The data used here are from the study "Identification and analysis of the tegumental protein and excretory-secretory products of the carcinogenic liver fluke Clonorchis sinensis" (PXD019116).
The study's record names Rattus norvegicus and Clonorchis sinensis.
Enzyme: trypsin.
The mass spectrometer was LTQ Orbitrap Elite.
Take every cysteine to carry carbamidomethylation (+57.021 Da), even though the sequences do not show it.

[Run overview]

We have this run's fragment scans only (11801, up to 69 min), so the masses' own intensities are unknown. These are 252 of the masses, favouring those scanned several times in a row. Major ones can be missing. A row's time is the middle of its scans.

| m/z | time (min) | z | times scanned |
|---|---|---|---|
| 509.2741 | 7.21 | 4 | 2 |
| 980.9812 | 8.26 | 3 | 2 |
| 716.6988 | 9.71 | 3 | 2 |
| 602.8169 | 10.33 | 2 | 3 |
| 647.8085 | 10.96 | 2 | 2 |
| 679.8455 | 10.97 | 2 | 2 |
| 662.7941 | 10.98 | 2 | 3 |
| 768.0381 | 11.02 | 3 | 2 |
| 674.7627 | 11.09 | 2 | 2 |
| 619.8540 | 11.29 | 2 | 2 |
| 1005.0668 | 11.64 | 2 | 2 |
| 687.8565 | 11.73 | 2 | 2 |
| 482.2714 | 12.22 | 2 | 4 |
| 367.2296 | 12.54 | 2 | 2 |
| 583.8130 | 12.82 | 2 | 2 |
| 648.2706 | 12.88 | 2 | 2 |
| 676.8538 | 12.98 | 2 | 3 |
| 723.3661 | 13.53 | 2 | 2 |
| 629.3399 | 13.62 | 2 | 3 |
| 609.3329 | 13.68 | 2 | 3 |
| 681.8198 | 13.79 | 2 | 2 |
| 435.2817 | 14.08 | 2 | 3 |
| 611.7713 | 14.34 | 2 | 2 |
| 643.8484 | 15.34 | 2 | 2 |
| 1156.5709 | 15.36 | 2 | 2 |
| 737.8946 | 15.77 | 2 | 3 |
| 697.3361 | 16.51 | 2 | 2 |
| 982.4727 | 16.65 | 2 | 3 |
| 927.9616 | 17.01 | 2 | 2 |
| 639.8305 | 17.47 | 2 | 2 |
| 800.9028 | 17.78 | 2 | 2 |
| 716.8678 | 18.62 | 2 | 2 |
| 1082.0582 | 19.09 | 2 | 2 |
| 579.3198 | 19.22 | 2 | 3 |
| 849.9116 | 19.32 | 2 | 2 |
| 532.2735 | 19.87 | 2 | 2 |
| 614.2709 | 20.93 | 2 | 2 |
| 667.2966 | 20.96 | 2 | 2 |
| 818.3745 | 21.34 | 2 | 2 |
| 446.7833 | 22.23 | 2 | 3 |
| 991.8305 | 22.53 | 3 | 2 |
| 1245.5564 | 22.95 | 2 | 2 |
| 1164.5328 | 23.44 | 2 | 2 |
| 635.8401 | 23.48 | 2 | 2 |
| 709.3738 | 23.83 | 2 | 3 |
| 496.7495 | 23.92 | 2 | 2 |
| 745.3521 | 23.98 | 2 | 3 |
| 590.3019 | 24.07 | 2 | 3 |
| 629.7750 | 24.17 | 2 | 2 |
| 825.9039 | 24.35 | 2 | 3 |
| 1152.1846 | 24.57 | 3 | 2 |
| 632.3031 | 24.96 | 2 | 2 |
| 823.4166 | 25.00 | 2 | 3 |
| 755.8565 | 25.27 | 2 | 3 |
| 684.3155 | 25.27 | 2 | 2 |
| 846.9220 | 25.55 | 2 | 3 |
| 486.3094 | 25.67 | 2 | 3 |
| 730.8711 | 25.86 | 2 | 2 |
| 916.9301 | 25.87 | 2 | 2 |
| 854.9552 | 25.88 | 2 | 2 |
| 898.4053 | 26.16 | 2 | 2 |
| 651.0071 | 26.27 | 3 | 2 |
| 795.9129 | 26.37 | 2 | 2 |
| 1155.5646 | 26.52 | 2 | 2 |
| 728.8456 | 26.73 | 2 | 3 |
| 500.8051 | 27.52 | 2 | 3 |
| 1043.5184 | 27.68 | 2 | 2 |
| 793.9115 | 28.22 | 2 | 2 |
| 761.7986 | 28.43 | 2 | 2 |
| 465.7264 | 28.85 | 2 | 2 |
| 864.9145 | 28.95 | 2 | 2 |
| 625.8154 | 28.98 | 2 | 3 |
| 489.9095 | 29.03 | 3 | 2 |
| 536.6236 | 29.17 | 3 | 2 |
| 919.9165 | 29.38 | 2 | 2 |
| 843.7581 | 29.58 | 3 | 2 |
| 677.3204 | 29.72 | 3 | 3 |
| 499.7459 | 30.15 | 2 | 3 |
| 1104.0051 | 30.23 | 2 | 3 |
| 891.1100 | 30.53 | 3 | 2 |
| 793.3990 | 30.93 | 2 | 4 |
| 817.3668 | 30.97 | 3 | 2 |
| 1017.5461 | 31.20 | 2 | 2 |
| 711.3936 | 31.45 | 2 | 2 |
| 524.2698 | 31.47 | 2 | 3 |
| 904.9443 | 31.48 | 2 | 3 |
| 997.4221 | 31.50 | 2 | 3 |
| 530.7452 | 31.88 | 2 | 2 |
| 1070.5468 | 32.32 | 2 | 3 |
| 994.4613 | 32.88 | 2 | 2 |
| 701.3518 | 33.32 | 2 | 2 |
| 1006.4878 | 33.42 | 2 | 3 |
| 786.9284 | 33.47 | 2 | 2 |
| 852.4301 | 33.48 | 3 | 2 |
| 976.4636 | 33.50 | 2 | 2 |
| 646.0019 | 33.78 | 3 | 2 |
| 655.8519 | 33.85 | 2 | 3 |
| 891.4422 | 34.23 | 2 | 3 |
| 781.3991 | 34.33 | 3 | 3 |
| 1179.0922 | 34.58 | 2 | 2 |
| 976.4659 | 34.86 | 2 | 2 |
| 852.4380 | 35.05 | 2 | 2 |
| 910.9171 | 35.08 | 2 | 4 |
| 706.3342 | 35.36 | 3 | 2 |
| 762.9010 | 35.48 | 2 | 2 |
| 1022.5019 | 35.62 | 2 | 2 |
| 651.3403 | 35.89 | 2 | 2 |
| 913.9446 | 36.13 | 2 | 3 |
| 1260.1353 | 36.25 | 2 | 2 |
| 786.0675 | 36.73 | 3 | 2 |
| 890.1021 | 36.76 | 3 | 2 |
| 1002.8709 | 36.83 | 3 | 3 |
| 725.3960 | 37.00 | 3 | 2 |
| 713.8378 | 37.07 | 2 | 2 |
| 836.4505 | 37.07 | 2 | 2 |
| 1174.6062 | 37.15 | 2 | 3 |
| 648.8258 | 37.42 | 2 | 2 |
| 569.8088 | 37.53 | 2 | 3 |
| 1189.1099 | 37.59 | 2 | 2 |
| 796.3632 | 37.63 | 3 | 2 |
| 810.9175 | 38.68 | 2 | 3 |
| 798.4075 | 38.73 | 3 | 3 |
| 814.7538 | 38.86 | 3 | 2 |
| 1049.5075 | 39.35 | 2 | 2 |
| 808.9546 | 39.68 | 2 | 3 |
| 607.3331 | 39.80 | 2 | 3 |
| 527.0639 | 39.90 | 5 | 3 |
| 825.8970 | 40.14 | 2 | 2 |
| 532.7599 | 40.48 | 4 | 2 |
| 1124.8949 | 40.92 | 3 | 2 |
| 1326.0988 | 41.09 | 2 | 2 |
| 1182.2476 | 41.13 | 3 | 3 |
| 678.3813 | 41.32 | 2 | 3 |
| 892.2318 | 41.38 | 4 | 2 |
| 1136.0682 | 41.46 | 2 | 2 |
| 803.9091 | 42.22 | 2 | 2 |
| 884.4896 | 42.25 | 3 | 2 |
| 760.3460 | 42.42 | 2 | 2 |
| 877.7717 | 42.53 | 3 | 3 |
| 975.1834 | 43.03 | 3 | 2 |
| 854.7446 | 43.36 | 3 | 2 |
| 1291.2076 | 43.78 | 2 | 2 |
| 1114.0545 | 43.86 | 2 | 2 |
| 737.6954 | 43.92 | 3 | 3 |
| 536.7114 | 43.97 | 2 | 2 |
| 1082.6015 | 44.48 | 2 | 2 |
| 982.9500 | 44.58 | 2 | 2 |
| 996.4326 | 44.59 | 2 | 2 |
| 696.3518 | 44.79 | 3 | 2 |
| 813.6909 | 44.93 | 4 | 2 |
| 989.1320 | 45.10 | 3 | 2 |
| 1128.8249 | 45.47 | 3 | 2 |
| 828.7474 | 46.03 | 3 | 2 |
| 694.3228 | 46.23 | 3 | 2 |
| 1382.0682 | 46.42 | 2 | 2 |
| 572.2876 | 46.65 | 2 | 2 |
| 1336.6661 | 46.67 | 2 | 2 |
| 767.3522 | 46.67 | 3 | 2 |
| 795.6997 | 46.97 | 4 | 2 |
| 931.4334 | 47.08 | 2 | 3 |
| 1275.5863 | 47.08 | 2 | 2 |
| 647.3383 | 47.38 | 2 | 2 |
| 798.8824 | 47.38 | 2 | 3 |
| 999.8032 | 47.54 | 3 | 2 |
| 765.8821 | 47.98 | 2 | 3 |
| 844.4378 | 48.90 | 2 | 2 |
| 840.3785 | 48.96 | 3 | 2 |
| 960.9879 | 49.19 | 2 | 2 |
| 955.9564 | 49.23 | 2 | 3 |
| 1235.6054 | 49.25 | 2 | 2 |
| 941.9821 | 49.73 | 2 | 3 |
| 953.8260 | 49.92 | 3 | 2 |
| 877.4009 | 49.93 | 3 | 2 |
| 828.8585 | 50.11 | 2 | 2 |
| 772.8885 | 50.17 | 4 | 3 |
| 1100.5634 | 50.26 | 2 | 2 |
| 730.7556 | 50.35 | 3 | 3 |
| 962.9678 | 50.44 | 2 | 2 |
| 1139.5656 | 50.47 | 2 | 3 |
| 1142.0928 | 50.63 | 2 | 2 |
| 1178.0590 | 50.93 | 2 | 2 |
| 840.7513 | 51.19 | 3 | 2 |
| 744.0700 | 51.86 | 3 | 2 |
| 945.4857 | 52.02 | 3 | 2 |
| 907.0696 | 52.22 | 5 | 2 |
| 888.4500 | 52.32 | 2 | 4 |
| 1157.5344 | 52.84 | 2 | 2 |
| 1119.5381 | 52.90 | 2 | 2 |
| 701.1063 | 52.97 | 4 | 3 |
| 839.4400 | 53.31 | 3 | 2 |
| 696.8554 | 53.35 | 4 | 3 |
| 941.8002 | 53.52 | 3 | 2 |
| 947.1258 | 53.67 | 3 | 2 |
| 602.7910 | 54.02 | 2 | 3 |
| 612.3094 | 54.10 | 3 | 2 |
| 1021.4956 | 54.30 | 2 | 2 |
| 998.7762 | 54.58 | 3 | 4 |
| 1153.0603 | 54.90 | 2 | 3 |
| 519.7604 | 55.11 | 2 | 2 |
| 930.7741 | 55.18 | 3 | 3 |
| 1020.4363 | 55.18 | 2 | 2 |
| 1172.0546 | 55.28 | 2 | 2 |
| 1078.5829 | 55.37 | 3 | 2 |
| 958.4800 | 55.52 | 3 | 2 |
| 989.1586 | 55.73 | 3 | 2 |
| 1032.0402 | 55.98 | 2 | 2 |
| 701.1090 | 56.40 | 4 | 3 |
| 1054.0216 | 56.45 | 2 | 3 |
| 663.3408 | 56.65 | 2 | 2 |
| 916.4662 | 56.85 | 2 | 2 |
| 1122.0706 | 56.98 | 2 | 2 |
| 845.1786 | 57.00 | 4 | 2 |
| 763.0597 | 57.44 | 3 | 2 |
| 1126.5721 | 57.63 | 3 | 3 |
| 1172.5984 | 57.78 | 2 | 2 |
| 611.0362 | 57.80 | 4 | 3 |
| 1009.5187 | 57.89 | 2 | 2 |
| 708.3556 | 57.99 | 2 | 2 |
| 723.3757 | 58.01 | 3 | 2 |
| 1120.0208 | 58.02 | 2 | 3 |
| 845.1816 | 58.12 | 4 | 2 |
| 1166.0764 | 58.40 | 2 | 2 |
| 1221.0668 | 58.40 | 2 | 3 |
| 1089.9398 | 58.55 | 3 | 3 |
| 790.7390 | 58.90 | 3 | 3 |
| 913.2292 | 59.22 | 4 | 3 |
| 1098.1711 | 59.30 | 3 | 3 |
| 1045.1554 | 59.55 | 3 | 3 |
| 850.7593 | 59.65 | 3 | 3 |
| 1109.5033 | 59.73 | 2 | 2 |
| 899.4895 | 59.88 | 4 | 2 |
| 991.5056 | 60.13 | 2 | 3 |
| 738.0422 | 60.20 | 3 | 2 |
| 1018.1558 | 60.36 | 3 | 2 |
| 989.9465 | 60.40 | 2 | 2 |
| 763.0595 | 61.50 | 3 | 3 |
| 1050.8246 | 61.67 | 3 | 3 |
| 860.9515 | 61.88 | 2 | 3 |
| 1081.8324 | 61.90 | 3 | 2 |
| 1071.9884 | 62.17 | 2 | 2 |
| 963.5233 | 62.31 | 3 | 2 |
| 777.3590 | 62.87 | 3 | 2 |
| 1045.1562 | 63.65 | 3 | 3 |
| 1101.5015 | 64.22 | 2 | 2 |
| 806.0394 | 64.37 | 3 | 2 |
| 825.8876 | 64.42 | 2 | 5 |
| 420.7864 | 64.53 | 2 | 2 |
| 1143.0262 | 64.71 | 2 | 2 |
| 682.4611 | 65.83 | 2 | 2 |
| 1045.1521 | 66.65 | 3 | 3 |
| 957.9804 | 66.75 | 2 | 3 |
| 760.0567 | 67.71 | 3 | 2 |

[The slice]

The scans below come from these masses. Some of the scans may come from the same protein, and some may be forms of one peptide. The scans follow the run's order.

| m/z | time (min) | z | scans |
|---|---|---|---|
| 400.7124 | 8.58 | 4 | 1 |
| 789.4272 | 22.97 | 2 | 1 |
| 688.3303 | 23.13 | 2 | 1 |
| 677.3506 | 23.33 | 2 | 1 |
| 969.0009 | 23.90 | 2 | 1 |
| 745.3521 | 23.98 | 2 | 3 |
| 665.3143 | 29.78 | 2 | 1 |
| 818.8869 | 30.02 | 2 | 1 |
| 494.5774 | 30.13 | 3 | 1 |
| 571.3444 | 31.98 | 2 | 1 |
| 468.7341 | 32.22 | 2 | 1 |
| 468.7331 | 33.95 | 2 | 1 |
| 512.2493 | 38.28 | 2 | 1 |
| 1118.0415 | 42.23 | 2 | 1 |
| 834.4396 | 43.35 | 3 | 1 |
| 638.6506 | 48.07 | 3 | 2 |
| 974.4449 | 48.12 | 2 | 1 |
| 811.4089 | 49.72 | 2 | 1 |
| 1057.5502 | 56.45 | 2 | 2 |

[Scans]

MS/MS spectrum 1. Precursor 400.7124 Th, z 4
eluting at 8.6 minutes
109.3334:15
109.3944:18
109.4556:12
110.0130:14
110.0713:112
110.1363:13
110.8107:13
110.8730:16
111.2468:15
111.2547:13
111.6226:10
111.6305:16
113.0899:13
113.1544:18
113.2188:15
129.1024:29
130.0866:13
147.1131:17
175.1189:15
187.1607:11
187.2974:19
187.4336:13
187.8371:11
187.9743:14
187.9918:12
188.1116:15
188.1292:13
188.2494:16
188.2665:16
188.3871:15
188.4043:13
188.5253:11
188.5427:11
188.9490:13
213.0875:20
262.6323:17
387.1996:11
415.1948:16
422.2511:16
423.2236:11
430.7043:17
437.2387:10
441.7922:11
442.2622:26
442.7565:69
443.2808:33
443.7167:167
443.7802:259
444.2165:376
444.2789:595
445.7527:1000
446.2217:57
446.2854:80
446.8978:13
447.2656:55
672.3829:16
Peak assignments:
y1 +K	147.11
b3 +REE	415.19
y1-H2O	129.10
y1-NH3	130.09
b8-H2O++	430.70
a3	387.20
imm(H)	110.07
Peptide call: REEHGPATLHPDIK
Estimated confidence: tentative
From: Tegument antigen (CLF_103889, H2KQG7), if the peptide is right

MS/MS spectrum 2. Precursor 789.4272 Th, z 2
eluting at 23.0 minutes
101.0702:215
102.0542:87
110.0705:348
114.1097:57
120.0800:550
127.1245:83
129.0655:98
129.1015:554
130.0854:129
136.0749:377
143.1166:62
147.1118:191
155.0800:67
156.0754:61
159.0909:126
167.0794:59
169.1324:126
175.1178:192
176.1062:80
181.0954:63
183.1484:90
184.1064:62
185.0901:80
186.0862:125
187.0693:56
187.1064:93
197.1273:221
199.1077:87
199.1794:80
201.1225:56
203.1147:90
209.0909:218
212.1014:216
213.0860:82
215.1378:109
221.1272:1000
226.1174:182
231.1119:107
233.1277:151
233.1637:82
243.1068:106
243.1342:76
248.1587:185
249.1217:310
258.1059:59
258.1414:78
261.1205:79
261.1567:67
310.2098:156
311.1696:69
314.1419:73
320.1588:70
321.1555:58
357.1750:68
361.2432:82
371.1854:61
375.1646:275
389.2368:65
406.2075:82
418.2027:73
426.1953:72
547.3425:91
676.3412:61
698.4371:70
Peak assignments:
y1 +K	147.11
y2 +T	248.16
y3 +I	361.24
y5 +SV	547.34
b2 +TF	249.12
b3 +A	320.16
y1-H2O	129.10
y1-NH3	130.09
b2-H2O	231.11
a2	221.13
AGG internal	186.09
GGQ internal	243.11
AGGQ internal	314.14
EQV internal	357.18
imm(Q)	101.07
imm(E)	102.05
imm(F)	120.08
Peptide call: TFAGGQIEQVSVITK
Estimated confidence: fairly confident
From: Neurofascin/L1/NrCAM C-terminal domain-containing protein (CLF_106747, G7YFM9)

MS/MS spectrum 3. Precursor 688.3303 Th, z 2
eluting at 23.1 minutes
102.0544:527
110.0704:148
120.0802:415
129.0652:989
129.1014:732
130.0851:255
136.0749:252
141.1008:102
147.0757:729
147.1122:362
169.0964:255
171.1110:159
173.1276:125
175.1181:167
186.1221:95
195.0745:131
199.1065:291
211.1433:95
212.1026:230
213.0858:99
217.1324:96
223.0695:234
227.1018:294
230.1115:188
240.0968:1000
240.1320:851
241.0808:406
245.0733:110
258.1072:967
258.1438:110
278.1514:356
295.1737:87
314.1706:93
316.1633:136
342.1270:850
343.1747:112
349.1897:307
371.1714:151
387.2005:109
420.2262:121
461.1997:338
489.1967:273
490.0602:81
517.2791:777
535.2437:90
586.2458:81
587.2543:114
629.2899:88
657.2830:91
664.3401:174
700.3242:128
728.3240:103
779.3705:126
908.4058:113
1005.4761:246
Peak assignments:
y1 +K	147.11
y2 +M	278.15
y3 +A	349.19
y4 +A	420.23
y5 +P	517.28
y6 +F	664.34
y7 +D	779.37
y8 +E	908.41
y9 +P	1005.48
b2 +EQ	258.11
y1-H2O	129.10
y1-NH3	130.09
b2-H2O	240.10
b2-NH3	241.08
a1	102.05
a2	230.11
PA-CO internal	141.10
PA internal	169.10
PE-CO internal	199.11
LP internal	211.14
PE internal	227.10
PAA internal	240.13
ED internal	245.07
FPA internal	316.16
PED internal	342.13
PAAM internal	371.17
FPAA internal	387.20
PEDF internal	489.20
PEDFP internal	586.25
PEDFPA internal	657.28
imm(F)	120.08
Peptide call: EQLPEDFPAAMK
Estimated confidence: confident
From: phosphoenolpyruvate carboxykinase (GTP) (CLF_103490, H2KQ97)

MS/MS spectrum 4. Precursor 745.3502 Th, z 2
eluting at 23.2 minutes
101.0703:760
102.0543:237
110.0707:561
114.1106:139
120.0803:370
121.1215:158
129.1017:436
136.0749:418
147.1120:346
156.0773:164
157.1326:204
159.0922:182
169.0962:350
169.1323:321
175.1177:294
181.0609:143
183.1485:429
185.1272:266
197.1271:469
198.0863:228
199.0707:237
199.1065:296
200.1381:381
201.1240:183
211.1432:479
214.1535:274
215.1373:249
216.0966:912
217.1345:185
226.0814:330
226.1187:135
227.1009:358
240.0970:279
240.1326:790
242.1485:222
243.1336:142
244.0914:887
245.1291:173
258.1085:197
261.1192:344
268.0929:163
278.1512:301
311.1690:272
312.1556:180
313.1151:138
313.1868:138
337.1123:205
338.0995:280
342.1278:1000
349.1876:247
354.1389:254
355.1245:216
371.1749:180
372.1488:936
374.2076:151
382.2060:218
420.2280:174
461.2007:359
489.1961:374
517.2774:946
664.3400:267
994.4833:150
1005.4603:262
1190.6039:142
Compared with scan 3, this peptide measures about 114.04 Da heavier. Recurring here: that scan's y1, y2, y3, y4, y5, y6 and y9. Shifted by that mass: that scan's b2 to 372.15 (b3 here).
Peak assignments:
y1 +K	147.11
y2 +M	278.15
y3 +A	349.19
y4 +A	420.23
y5 +P	517.28
y6 +F	664.34
y9 +PED	1005.46
b2 +NE	244.09
b3 +Q	372.15
y1-H2O	129.10
b2-H2O	226.08
b3-H2O	354.14
b3-NH3	355.12
a2	216.10
PAA internal	240.13
PED internal	342.13
PAAM internal	371.17
PEDF internal	489.20
imm(Q)	101.07
imm(E)	102.05
imm(F)	120.08
Peptide call: NEQLPEDFPAAMK
Estimated confidence: confident
From: phosphoenolpyruvate carboxykinase (GTP) (CLF_103490, H2KQ97)

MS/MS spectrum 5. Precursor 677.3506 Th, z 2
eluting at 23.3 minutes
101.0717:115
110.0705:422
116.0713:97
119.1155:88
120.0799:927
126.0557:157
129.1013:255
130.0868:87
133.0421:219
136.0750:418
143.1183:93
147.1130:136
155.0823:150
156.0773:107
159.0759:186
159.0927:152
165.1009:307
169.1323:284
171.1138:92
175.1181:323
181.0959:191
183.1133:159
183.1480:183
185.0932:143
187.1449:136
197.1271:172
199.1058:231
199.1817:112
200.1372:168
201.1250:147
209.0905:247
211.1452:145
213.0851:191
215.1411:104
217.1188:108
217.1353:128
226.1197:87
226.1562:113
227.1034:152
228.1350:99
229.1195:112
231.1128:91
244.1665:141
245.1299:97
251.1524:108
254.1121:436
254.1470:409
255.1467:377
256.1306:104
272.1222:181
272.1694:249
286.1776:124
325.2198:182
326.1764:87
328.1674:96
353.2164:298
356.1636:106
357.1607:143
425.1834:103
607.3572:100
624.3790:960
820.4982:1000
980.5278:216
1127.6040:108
Peak assignments:
y1 +R	175.12
y2 +P	272.17
y6	624.38
y8 +PV	820.50
y9 +C	980.53
y10 +F	1127.60
b2 +EP	227.10
y2-NH3	255.15
y6-NH3	607.36
b2-H2O	209.09
a2	199.11
VPG internal	254.15
VPGV internal	353.22
imm(F)	120.08
imm(C(cam))	133.04
Peptide call: EPFCPVPGVVPR
Estimated confidence: confident
From: Carnitine O-acetyltransferase mitochondrial (CSKR_100337, A0A419PDQ2)

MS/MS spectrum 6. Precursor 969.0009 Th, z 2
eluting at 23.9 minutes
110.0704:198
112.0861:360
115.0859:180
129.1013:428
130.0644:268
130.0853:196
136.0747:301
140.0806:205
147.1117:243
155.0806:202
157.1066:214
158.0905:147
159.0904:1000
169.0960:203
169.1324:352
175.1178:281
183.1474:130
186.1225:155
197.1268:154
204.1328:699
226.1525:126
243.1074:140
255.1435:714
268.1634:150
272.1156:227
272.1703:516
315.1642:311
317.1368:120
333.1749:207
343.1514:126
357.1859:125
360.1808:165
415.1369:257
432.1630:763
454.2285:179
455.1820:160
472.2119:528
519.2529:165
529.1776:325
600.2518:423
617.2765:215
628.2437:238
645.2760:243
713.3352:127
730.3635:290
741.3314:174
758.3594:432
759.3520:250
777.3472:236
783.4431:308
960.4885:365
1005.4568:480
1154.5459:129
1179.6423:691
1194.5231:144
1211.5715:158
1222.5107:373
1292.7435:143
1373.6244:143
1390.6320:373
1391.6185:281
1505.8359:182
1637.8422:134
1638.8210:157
Peak assignments:
y1 +R	175.12
y2 +P	272.17
y8	783.44
y12	1179.64
y15 +NVI	1505.84
b2 +RC	317.14
b3 +D	432.16
b5 +NV	645.28
b6 +I	758.36
b10	1154.55
b11 +G	1211.57
y1-H2O	157.11
y1-NH3	158.09
y2-NH3	255.14
b3-NH3	415.14
b4-NH3	529.18
b5-NH3	628.24
b6-NH3	741.33
a5	617.28
a6	730.36
precursor-NH3++	960.49
GGQ internal	243.11
PAV internal	268.16
PAVEG internal	454.23
imm(R-NH3)	112.09
Peptide call: RCDNVIPAVEGIGGQVPR
Estimated confidence: fairly confident
From: phosphoenolpyruvate carboxykinase (GTP) (CLF_103490, H2KQ97)

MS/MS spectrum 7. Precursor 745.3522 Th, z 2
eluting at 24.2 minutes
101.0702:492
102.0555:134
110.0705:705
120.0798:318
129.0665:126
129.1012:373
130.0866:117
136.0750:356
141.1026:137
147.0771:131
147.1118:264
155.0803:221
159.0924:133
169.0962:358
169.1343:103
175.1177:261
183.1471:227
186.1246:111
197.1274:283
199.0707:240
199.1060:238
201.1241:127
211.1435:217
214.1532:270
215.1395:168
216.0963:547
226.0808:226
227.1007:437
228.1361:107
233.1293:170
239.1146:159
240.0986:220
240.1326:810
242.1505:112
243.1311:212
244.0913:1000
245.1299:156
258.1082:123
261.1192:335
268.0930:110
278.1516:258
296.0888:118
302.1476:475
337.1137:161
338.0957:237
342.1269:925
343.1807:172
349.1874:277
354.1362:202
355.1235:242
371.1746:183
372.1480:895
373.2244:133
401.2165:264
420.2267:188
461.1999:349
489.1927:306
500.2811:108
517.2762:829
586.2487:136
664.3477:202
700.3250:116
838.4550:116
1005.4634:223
The same precursor as scan 4. Shared peaks include that scan's b3, y1, y2, y3, y4, y5, y6 and y9.
Peak assignments:
y1 +K	147.11
y2 +M	278.15
y3 +A	349.19
y4 +A	420.23
y5 +P	517.28
y6 +F	664.35
y9 +PED	1005.46
b2 +NE	244.09
b3 +Q	372.15
y1-H2O	129.10
y1-NH3	130.09
b2-H2O	226.08
b3-H2O	354.14
b3-NH3	355.12
a2	216.10
PAA internal	240.13
PED internal	342.13
PAAM internal	371.17
PEDF internal	489.19
PEDFP internal	586.25
imm(Q)	101.07
imm(E)	102.06
imm(F)	120.08
Peptide call: NEQLPEDFPAAMK
Estimated confidence: confident
From: phosphoenolpyruvate carboxykinase (GTP) (CLF_103490, H2KQ97)

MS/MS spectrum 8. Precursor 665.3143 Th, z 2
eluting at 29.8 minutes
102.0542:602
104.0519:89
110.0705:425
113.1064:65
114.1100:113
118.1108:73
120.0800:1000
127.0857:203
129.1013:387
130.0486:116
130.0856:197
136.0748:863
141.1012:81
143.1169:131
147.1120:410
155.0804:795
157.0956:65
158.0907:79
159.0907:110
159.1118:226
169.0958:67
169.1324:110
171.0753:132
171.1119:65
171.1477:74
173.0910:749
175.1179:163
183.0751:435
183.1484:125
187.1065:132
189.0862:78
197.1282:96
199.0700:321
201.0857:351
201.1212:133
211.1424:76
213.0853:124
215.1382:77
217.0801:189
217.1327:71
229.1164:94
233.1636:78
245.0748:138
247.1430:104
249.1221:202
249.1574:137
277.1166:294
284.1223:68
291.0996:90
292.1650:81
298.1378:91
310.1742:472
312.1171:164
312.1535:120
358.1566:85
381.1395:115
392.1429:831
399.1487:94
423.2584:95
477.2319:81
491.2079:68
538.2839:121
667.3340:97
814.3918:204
Peak assignments:
y1 +K	147.11
y2 +Y	310.17
y3 +L	423.26
y4 +D	538.28
y6 +FE	814.39
b2 +EA	201.09
y1-H2O	129.10
y1-NH3	130.09
y2-H2O	292.17
b2-H2O	183.08
b3-H2O	312.12
b4-H2O	399.15
a1	102.05
a2	173.09
SV-CO internal	159.11
SV-H2O internal	169.10
SV internal	187.11
ES-CO internal	189.09
ES-H2O internal	199.07
DL-CO internal	201.12
ES internal	217.08
DL internal	229.12
ED internal	245.07
VF internal	247.14
FE-CO internal	249.12
FE internal	277.12
EDL internal	358.16
FED internal	392.14
VFED internal	491.21
imm(F)	120.08
imm(Y)	136.07
Peptide call: EAESVFEDLYK
Estimated confidence: confident
From: Chloride intracellular channel exc-4 (CLF_104559, H2KQR6)

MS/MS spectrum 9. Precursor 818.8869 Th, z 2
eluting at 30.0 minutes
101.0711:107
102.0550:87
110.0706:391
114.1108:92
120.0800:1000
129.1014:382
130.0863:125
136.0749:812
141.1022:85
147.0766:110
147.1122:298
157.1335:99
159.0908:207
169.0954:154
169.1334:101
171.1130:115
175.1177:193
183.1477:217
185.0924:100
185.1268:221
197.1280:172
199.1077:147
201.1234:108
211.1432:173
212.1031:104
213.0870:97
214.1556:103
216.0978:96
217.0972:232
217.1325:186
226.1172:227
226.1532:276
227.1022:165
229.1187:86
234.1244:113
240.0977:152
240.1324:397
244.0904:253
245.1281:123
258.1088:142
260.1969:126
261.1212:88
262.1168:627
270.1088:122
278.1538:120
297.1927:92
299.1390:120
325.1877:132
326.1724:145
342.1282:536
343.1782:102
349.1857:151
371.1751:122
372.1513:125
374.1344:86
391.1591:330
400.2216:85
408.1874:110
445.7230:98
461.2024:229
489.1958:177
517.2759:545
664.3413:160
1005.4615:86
Compared with scan 7, this peptide measures about 147.07 Da heavier. Recurring here: scan 7's y1, y2, y3, y5, y6 and y9. Moved by the same mass: scan 7's b2 to 391.16 (b3 here).
Peak assignments:
y1 +K	147.11
y2 +M	278.15
y3 +A	349.19
y5 +PA	517.28
y6 +F	664.34
y9 +PED	1005.46
b2 +FN	262.12
b3 +E	391.16
y1-H2O	129.10
y1-NH3	130.09
y2-NH3	261.12
b3-NH3	374.13
a2	234.12
PAA internal	240.13
PED internal	342.13
PAAM internal	371.18
NEQ internal	372.15
PEDF internal	489.20
imm(Q)	101.07
imm(E)	102.06
imm(F)	120.08
Peptide call: FNEQLPEDFPAAMK
Estimated confidence: confident
From: phosphoenolpyruvate carboxykinase (GTP) (CLF_103490, H2KQ97)

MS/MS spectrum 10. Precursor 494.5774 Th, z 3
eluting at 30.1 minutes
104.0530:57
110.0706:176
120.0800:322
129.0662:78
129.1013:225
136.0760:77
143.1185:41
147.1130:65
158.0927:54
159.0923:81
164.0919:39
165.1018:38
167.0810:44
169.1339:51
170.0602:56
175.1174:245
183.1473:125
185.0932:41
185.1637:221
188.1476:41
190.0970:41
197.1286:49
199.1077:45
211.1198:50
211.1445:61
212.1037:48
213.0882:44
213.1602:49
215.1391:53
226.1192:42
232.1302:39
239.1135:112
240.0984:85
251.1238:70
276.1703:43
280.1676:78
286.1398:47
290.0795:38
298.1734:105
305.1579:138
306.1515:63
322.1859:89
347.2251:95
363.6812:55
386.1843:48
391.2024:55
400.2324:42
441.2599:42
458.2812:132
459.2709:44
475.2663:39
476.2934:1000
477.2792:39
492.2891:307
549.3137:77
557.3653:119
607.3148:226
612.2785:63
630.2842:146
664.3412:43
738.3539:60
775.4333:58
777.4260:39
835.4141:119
Peak assignments:
y1 +R	175.12
y2 +F	322.19
y4 +GL	492.29
y5 +D	607.31
y6 +M	738.35
y7 +P	835.41
y1-NH3	158.09
y2-NH3	305.16
y4-NH3	475.27
b2-H2O	239.11
b2-NH3	240.10
b5-NH3	630.28
b6-H2O++	363.68
DGL internal	286.14
imm(M)	104.05
imm(F)	120.08
Peptide call: QQFKDPMDGLFR
Estimated confidence: confident
From: Neurofascin/L1/NrCAM C-terminal domain-containing protein (CLF_106747, G7YFM9)

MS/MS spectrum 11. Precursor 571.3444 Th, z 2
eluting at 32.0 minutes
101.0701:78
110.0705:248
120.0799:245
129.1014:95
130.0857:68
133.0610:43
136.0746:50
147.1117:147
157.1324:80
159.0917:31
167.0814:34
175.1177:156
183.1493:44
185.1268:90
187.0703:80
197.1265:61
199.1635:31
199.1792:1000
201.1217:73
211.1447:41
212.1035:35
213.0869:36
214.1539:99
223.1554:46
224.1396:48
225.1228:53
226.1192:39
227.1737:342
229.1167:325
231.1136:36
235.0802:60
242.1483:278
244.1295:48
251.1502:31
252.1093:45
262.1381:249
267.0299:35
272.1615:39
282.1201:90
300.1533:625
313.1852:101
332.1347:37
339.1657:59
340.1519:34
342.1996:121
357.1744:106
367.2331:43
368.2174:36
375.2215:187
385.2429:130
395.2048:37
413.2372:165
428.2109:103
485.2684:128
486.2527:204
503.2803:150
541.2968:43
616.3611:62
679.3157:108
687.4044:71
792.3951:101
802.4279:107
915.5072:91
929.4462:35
Peak assignments:
y1 +K	147.11
y2 +D	262.14
y3 +L	375.22
y4 +Q	503.28
y5 +I	616.36
y6 +A	687.40
y7 +D	802.43
y8 +L	915.51
b2 +LL	227.17
y1-H2O	129.10
y1-NH3	130.09
y2-H2O	244.13
y4-H2O	485.27
y4-NH3	486.25
a2	199.18
LDA internal	300.15
AIQ internal	313.19
LLD internal	342.20
QLD internal	357.17
LLDA internal	413.24
DAIQ internal	428.21
imm(Q)	101.07
Peptide call: LLLDAIQLDK
Estimated confidence: confident
From: Glyoxalase domain-containing protein 4 (CSKR_106672, A0A8T1MQ84)

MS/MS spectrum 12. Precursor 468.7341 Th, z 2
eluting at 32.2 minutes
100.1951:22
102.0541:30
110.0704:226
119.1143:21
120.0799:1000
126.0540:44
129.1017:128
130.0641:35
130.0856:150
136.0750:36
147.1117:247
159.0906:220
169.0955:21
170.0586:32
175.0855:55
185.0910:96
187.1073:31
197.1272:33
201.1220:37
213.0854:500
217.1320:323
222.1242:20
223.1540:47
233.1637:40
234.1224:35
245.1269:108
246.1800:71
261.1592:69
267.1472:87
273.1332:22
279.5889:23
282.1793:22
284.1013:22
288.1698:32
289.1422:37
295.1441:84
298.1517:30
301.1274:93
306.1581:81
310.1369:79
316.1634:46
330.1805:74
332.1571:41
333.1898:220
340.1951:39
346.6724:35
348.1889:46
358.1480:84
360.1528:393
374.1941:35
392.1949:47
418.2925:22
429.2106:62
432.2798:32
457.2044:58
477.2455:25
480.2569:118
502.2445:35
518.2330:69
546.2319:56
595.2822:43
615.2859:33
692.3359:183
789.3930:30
Peak assignments:
y1 +K	147.11
y2 +W	333.19
y3 +F	480.26
y4 +D	595.28
y5 +P	692.34
y5++	346.67
y6 +P	789.39
b2 +FP	245.13
b4 +PD	457.20
y1-H2O	129.10
y1-NH3	130.09
y2-NH3	316.16
y4-H2O++	289.14
a2	217.13
a4	429.21
PD-CO internal	185.09
PD internal	213.09
PPD internal	310.14
PDF internal	360.15
PDFW internal	546.23
imm(F)	120.08
imm(W)	159.09
Peptide call: FPPDFWK
Estimated confidence: confident
From: phosphoenolpyruvate carboxykinase (GTP) (CLF_103490, H2KQ97)

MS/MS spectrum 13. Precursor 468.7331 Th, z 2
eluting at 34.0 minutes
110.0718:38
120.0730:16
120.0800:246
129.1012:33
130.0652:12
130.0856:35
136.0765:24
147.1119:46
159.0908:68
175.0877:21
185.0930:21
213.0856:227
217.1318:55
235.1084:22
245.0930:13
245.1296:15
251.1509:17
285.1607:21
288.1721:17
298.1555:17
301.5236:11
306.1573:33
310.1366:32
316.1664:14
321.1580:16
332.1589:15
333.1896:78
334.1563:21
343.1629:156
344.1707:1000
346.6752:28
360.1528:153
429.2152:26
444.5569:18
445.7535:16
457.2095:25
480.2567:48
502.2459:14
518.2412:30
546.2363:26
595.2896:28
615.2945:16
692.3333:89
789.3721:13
Same precursor as scan 12, but 2 min later. Shared peaks include that scan's b2, b4, y1, y2, y3, y4, y5 and y5++.
Peak assignments:
y1 +K	147.11
y2 +W	333.19
y3 +F	480.26
y4 +D	595.29
y5 +P	692.33
y5++	346.68
b2 +FP	245.13
b4 +PD	457.21
y1-H2O	129.10
y1-NH3	130.09
y2-NH3	316.17
a2	217.13
a4	429.22
PPD internal	310.14
PDF internal	360.15
PDFW internal	546.24
imm(F)	120.08
imm(W)	159.09
Peptide call: FPPDFWK
Estimated confidence: confident
From: phosphoenolpyruvate carboxykinase (GTP) (CLF_103490, H2KQ97)

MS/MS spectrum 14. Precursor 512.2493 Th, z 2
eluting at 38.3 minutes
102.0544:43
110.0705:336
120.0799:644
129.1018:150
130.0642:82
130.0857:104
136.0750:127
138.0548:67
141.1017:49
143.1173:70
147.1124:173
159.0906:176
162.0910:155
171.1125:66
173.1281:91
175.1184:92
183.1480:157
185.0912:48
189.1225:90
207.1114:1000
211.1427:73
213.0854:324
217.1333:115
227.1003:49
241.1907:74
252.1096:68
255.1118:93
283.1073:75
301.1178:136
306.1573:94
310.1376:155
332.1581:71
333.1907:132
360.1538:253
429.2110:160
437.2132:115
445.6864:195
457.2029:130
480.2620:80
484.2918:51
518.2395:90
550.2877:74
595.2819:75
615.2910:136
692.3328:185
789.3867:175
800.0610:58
Compared with scan 12, the neutral mass is about 87.03 Da heavier. The peaks in common include scan 12's y1, y2, y3, y4, y5 and y6. Shifted by that mass: that scan's b2 to 332.16 (b3 here).
Peak assignments:
y1 +K	147.11
y2 +W	333.19
y3 +F	480.26
y4 +D	595.28
y5 +P	692.33
y6 +P	789.39
b3 +SFP	332.16
b4 +P	429.21
y1-H2O	129.10
y1-NH3	130.09
a2	207.11
PD-CO internal	185.09
PD internal	213.09
PPD internal	310.14
PDF internal	360.15
FPPD internal	457.20
imm(F)	120.08
imm(W)	159.09
Peptide call: SFPPDFWK
Estimated confidence: confident
From: phosphoenolpyruvate carboxykinase (GTP) (CLF_103490, H2KQ97)

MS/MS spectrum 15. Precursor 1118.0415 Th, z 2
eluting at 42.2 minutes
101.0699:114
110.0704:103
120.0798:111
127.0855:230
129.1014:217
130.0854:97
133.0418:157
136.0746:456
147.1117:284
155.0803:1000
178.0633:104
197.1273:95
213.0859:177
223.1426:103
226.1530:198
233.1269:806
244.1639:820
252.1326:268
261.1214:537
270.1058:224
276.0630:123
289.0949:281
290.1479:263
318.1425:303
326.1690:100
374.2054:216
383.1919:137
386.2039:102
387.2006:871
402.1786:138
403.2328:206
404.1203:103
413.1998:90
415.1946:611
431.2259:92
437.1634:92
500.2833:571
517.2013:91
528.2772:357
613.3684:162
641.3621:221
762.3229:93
Peak assignments:
y1 +K	147.11
y2 +P	244.16
b2 +PG	155.08
b3 +P	252.13
b4 +Y	415.19
b5 +L	528.28
b6 +L	641.36
y1-H2O	129.10
y1-NH3	130.09
y2-H2O	226.15
a2	127.09
a4	387.20
a5	500.28
a6	613.37
GPD internal	270.11
GPY internal	318.14
PDL internal	326.17
PYL internal	374.21
LGPD internal	383.19
CQL internal	402.18
DCQ internal	404.12
PDLS internal	413.20
GPYL internal	431.23
SYAD internal	437.16
DCQL internal	517.20
imm(Q)	101.07
imm(C(cam))	133.04
imm(Y)	136.07
Peptide call: PGPYLLGPDLSYADCQLMPK
Estimated confidence: fairly confident
From: Chloride intracellular channel exc-4 (CLF_104559, H2KQR6)

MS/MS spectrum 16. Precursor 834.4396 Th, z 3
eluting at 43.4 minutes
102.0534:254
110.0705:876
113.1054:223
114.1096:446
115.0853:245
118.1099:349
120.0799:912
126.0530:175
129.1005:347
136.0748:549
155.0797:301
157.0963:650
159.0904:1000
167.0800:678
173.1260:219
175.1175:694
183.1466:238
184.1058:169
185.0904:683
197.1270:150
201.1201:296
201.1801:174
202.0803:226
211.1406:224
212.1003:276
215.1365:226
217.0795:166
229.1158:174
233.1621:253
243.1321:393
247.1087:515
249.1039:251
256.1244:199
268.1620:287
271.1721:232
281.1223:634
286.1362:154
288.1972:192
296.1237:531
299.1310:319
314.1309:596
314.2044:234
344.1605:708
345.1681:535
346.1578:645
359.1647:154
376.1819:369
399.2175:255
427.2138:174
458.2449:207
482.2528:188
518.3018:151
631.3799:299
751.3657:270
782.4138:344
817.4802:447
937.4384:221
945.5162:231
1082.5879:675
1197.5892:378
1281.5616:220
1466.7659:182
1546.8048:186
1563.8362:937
Peak assignments:
y1 +R	175.12
y2 +L	288.20
y4 +MV	518.30
y5 +L	631.38
y6 +W	817.48
y7 +Q	945.52
y8 +H	1082.59
y9 +D	1197.59
y12 +GLV	1466.77
y13 +P	1563.84
y13++	782.41
y2-NH3	271.17
y13-NH3	1546.80
a2	115.09
APS internal	256.12
PGL internal	268.16
PSN-H2O internal	281.12
PSN internal	299.13
PSE internal	314.13
PSEI internal	427.21
PGLVD internal	482.25
imm(E)	102.05
imm(H)	110.07
imm(W)	159.09
Peptide call: AAPSNPSEIAPGLVDHQWLMVLR
Estimated confidence: fairly confident
From: Chloride intracellular channel exc-4 (CLF_104559, H2KQR6)

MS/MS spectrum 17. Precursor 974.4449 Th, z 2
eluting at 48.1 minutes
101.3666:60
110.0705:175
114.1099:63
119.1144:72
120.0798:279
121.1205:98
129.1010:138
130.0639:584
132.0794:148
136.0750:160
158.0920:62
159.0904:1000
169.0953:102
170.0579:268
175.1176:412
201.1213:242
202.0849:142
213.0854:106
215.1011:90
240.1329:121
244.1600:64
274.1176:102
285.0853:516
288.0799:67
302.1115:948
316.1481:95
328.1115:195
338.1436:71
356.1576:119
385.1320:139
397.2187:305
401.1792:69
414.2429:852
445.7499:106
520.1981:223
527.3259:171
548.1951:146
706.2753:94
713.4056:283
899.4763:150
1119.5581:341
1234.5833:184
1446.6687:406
Peak assignments:
y1 +R	175.12
y4 +PAA	414.24
y5 +I	527.33
y6 +W	713.41
y7 +W	899.48
y9 +GY	1119.56
y10 +D	1234.58
y12 +PD	1446.67
b2 +WD	302.11
b3 +V	401.18
y1-NH3	158.09
y4-NH3	397.22
a2	274.12
PA internal	169.10
VT internal	201.12
PD internal	213.09
DV internal	215.10
PAA internal	240.13
DDG internal	288.08
DVT internal	316.15
PDD internal	328.11
PDDG internal	385.13
PDDGY internal	548.20
imm(Y)	136.08
imm(W)	159.09
Peptide call: WDVTPDDGYWWIPAAR
Estimated confidence: fairly confident
From: Beta-D-xylosidase 7 (CSKR_108145, A0A8T1M373)

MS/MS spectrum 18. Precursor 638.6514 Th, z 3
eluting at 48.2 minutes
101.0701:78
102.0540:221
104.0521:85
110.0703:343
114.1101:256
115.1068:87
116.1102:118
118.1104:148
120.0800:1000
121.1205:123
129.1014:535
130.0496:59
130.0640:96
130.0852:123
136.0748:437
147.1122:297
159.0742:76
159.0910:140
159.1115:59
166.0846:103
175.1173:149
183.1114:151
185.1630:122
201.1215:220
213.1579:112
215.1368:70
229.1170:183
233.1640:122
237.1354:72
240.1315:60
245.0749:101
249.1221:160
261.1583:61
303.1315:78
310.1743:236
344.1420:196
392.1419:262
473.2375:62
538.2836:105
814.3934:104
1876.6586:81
Relative to scan 8, the neutral mass is about 584.32 Da heavier. The peaks in common include scan 8's y1, y2, y4 and y6.
Peak assignments:
y1 +K	147.11
y2 +Y	310.17
y4 +DL	538.28
y6 +FE	814.39
b2 +LD	229.12
b3 +D	344.14
y1-H2O	129.10
y1-NH3	130.09
a2	201.12
ED internal	245.07
FED internal	392.14
imm(E)	102.05
imm(F)	120.08
imm(Y)	136.07
Peptide call: LDDIKEAESVFEDLYK
Estimated confidence: fairly confident
From: Chloride intracellular channel exc-4 (CLF_104559, H2KQR6)

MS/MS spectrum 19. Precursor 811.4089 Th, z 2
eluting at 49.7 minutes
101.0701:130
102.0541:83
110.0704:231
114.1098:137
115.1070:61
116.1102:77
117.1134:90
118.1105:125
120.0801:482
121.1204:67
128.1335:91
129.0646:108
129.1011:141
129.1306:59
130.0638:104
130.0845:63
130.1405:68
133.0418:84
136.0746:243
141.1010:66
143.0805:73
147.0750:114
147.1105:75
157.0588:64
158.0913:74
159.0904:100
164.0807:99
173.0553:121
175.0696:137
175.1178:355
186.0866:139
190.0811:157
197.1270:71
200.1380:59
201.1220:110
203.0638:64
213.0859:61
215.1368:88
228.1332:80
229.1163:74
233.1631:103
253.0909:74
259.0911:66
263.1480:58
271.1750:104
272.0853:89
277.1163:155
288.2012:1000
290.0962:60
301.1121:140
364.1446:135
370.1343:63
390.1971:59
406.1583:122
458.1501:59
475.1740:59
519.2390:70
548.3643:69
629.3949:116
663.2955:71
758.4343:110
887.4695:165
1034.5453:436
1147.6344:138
Peak assignments:
y1 +R	175.12
y2 +I	288.20
y5 +LLD	629.39
y6 +E	758.43
y7 +E	887.47
y8 +F	1034.55
y9 +I	1147.63
b2 +SS	175.07
b3 +D	290.10
b5 +GQ	475.17
y1-NH3	158.09
y2-NH3	271.18
b2-H2O	157.06
b3-H2O	272.09
b5-NH3	458.15
a2	147.08
DG internal	173.06
GQ internal	186.09
LD-CO internal	201.12
SD internal	203.06
LD internal	229.12
EE internal	259.09
FE internal	277.12
DGQ internal	301.11
IFE internal	390.20
FEE internal	406.16
IFEE internal	519.24
imm(Q)	101.07
imm(E)	102.05
imm(F)	120.08
Peptide call: SSDGQIFEELLDIR
Estimated confidence: confident
From: Basement membrane-specific heparan sulfate proteoglycan core protein (CLF_107840, G7YR25)

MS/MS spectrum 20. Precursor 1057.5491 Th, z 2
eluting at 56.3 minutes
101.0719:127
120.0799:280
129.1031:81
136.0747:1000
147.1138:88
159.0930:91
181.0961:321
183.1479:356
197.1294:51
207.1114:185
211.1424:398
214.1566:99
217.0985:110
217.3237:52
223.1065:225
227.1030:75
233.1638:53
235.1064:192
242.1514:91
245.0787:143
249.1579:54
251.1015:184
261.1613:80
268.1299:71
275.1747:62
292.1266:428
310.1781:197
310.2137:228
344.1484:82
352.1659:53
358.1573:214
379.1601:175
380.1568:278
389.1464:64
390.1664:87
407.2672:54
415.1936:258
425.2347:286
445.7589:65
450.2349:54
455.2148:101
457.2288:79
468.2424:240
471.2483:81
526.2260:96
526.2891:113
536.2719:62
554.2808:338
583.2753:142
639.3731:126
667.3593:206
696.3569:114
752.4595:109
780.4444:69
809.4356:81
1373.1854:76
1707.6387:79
Peak assignments:
y1 +K	147.11
y2 +Y	310.18
y4 +GT	468.24
y5 +D	583.28
y6 +L	696.36
y7 +L	809.44
y9++ +EL	526.29
b2 +FS	235.11
b4 +YQ	526.23
y1-H2O	129.10
y4-H2O	450.23
b2-H2O	217.10
b3-H2O	380.16
a2	207.11
PLV internal	310.21
VDE internal	344.15
SYQ internal	379.16
LVDE internal	457.23
DELL internal	471.25
PLVDE internal	554.28
imm(Q)	101.07
imm(F)	120.08
imm(Y)	136.07
Peptide call: FSYQLPLVDELLLDGTYK
Estimated confidence: confident
From: Neurofascin/L1/NrCAM C-terminal domain-containing protein (CLF_106747, G7YFM9)

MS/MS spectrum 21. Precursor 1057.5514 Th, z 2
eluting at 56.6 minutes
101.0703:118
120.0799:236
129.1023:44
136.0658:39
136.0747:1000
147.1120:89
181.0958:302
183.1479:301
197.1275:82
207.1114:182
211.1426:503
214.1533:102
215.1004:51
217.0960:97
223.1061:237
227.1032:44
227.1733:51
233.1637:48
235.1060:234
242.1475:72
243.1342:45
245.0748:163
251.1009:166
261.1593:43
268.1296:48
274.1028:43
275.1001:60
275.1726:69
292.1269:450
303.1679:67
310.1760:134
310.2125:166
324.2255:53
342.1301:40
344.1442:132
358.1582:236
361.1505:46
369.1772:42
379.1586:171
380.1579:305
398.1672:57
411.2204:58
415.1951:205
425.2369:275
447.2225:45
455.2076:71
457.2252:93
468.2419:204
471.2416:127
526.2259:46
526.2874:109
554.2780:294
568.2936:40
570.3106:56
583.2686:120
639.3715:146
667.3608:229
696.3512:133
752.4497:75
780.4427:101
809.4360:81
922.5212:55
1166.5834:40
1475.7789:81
The same precursor as scan 20 and at about the same time. The peaks in common include scan 20's b4, y1, y2, y4, y5, y6, y7 and y9++.
Peak assignments:
y1 +K	147.11
y2 +Y	310.18
y3 +T	411.22
y4 +G	468.24
y5 +D	583.27
y6 +L	696.35
y7 +L	809.44
y8 +L	922.52
y9++ +E	526.29
y10 +D	1166.58
y13 +PLV	1475.78
b2 +FS	235.11
b3 +Y	398.17
b4 +Q	526.23
y1-H2O	129.10
b2-H2O	217.10
b3-H2O	380.16
a2	207.11
DGT internal	274.10
PLV internal	310.21
LPL internal	324.23
VDE internal	344.14
DEL internal	358.16
SYQ-H2O internal	361.15
SYQ internal	379.16
PLVD internal	425.24
LVDE internal	457.23
DELL internal	471.24
PLVDE internal	554.28
PLVDEL internal	667.36
imm(Q)	101.07
imm(F)	120.08
imm(Y)	136.07
Peptide call: FSYQLPLVDELLLDGTYK
Estimated confidence: confident
From: Neurofascin/L1/NrCAM C-terminal domain-containing protein (CLF_106747, G7YFM9)

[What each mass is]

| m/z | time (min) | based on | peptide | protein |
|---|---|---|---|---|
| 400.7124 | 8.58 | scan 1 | REEHGPATLHPDIK (uncertain) | Tegument antigen (H2KQG7), if the peptide is right |
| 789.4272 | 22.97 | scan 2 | TFAGGQIEQVSVITK | Neurofascin/L1/NrCAM C-terminal domain-containing protein (G7YFM9) |
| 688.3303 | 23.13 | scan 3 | EQLPEDFPAAMK | phosphoenolpyruvate carboxykinase (GTP) (H2KQ97) |
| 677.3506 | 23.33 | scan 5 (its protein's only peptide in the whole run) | EPFCPVPGVVPR | Carnitine O-acetyltransferase mitochondrial (A0A419PDQ2) (rests on one peptide) |
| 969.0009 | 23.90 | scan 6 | RCDNVIPAVEGIGGQVPR | phosphoenolpyruvate carboxykinase (GTP) (H2KQ97) |
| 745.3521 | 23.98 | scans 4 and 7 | NEQLPEDFPAAMK | phosphoenolpyruvate carboxykinase (GTP) (H2KQ97) |
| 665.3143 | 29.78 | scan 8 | EAESVFEDLYK | Chloride intracellular channel exc-4 (H2KQR6) |
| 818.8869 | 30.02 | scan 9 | FNEQLPEDFPAAMK | phosphoenolpyruvate carboxykinase (GTP) (H2KQ97) |
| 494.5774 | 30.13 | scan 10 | QQFKDPMDGLFR | Neurofascin/L1/NrCAM C-terminal domain-containing protein (G7YFM9) |
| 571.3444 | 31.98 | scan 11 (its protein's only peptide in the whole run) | LLLDAIQLDK | Glyoxalase domain-containing protein 4 (A0A8T1MQ84) (rests on one peptide) |
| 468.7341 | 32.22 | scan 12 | FPPDFWK | phosphoenolpyruvate carboxykinase (GTP) (H2KQ97) |
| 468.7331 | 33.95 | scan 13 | FPPDFWK | phosphoenolpyruvate carboxykinase (GTP) (H2KQ97) |
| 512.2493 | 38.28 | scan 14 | SFPPDFWK | phosphoenolpyruvate carboxykinase (GTP) (H2KQ97) |
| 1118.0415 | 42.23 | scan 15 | PGPYLLGPDLSYADCQLMPK | Chloride intracellular channel exc-4 (H2KQR6) |
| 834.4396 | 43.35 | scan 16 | AAPSNPSEIAPGLVDHQWLMVLR | Chloride intracellular channel exc-4 (H2KQR6) |
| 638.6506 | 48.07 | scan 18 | LDDIKEAESVFEDLYK | Chloride intracellular channel exc-4 (H2KQR6) |
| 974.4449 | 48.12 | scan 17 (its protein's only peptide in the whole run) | WDVTPDDGYWWIPAAR | Beta-D-xylosidase 7 (A0A8T1M373) (rests on one peptide) |
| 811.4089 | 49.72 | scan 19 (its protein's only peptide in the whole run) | SSDGQIFEELLDIR | Basement membrane-specific heparan sulfate proteoglycan core protein (G7YR25) (rests on one peptide) |
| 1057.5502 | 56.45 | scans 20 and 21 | FSYQLPLVDELLLDGTYK | Neurofascin/L1/NrCAM C-terminal domain-containing protein (G7YFM9) |

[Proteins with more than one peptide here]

- Scans 2, 10, 20 and 21: 3 peptides of Neurofascin/L1/NrCAM C-terminal domain-containing protein (CLF_106747, G7YFM9). These scans cover residues 149-160, 299-313 and 380-397 of its 881 residues.
- Scans 3, 4, 6, 7, 9, 12, 13 and 14: 6 peptides of phosphoenolpyruvate carboxykinase (GTP) (CLF_103490, H2KQ97). These scans cover residues 538-555, 575-582 and 592-605 of its 618 residues.
- Scans 8, 15, 16 and 18: 4 peptides of Chloride intracellular channel exc-4 (CLF_104559, H2KQR6). These scans cover residues 25-47, 124-139 and 168-187 of its 305 residues.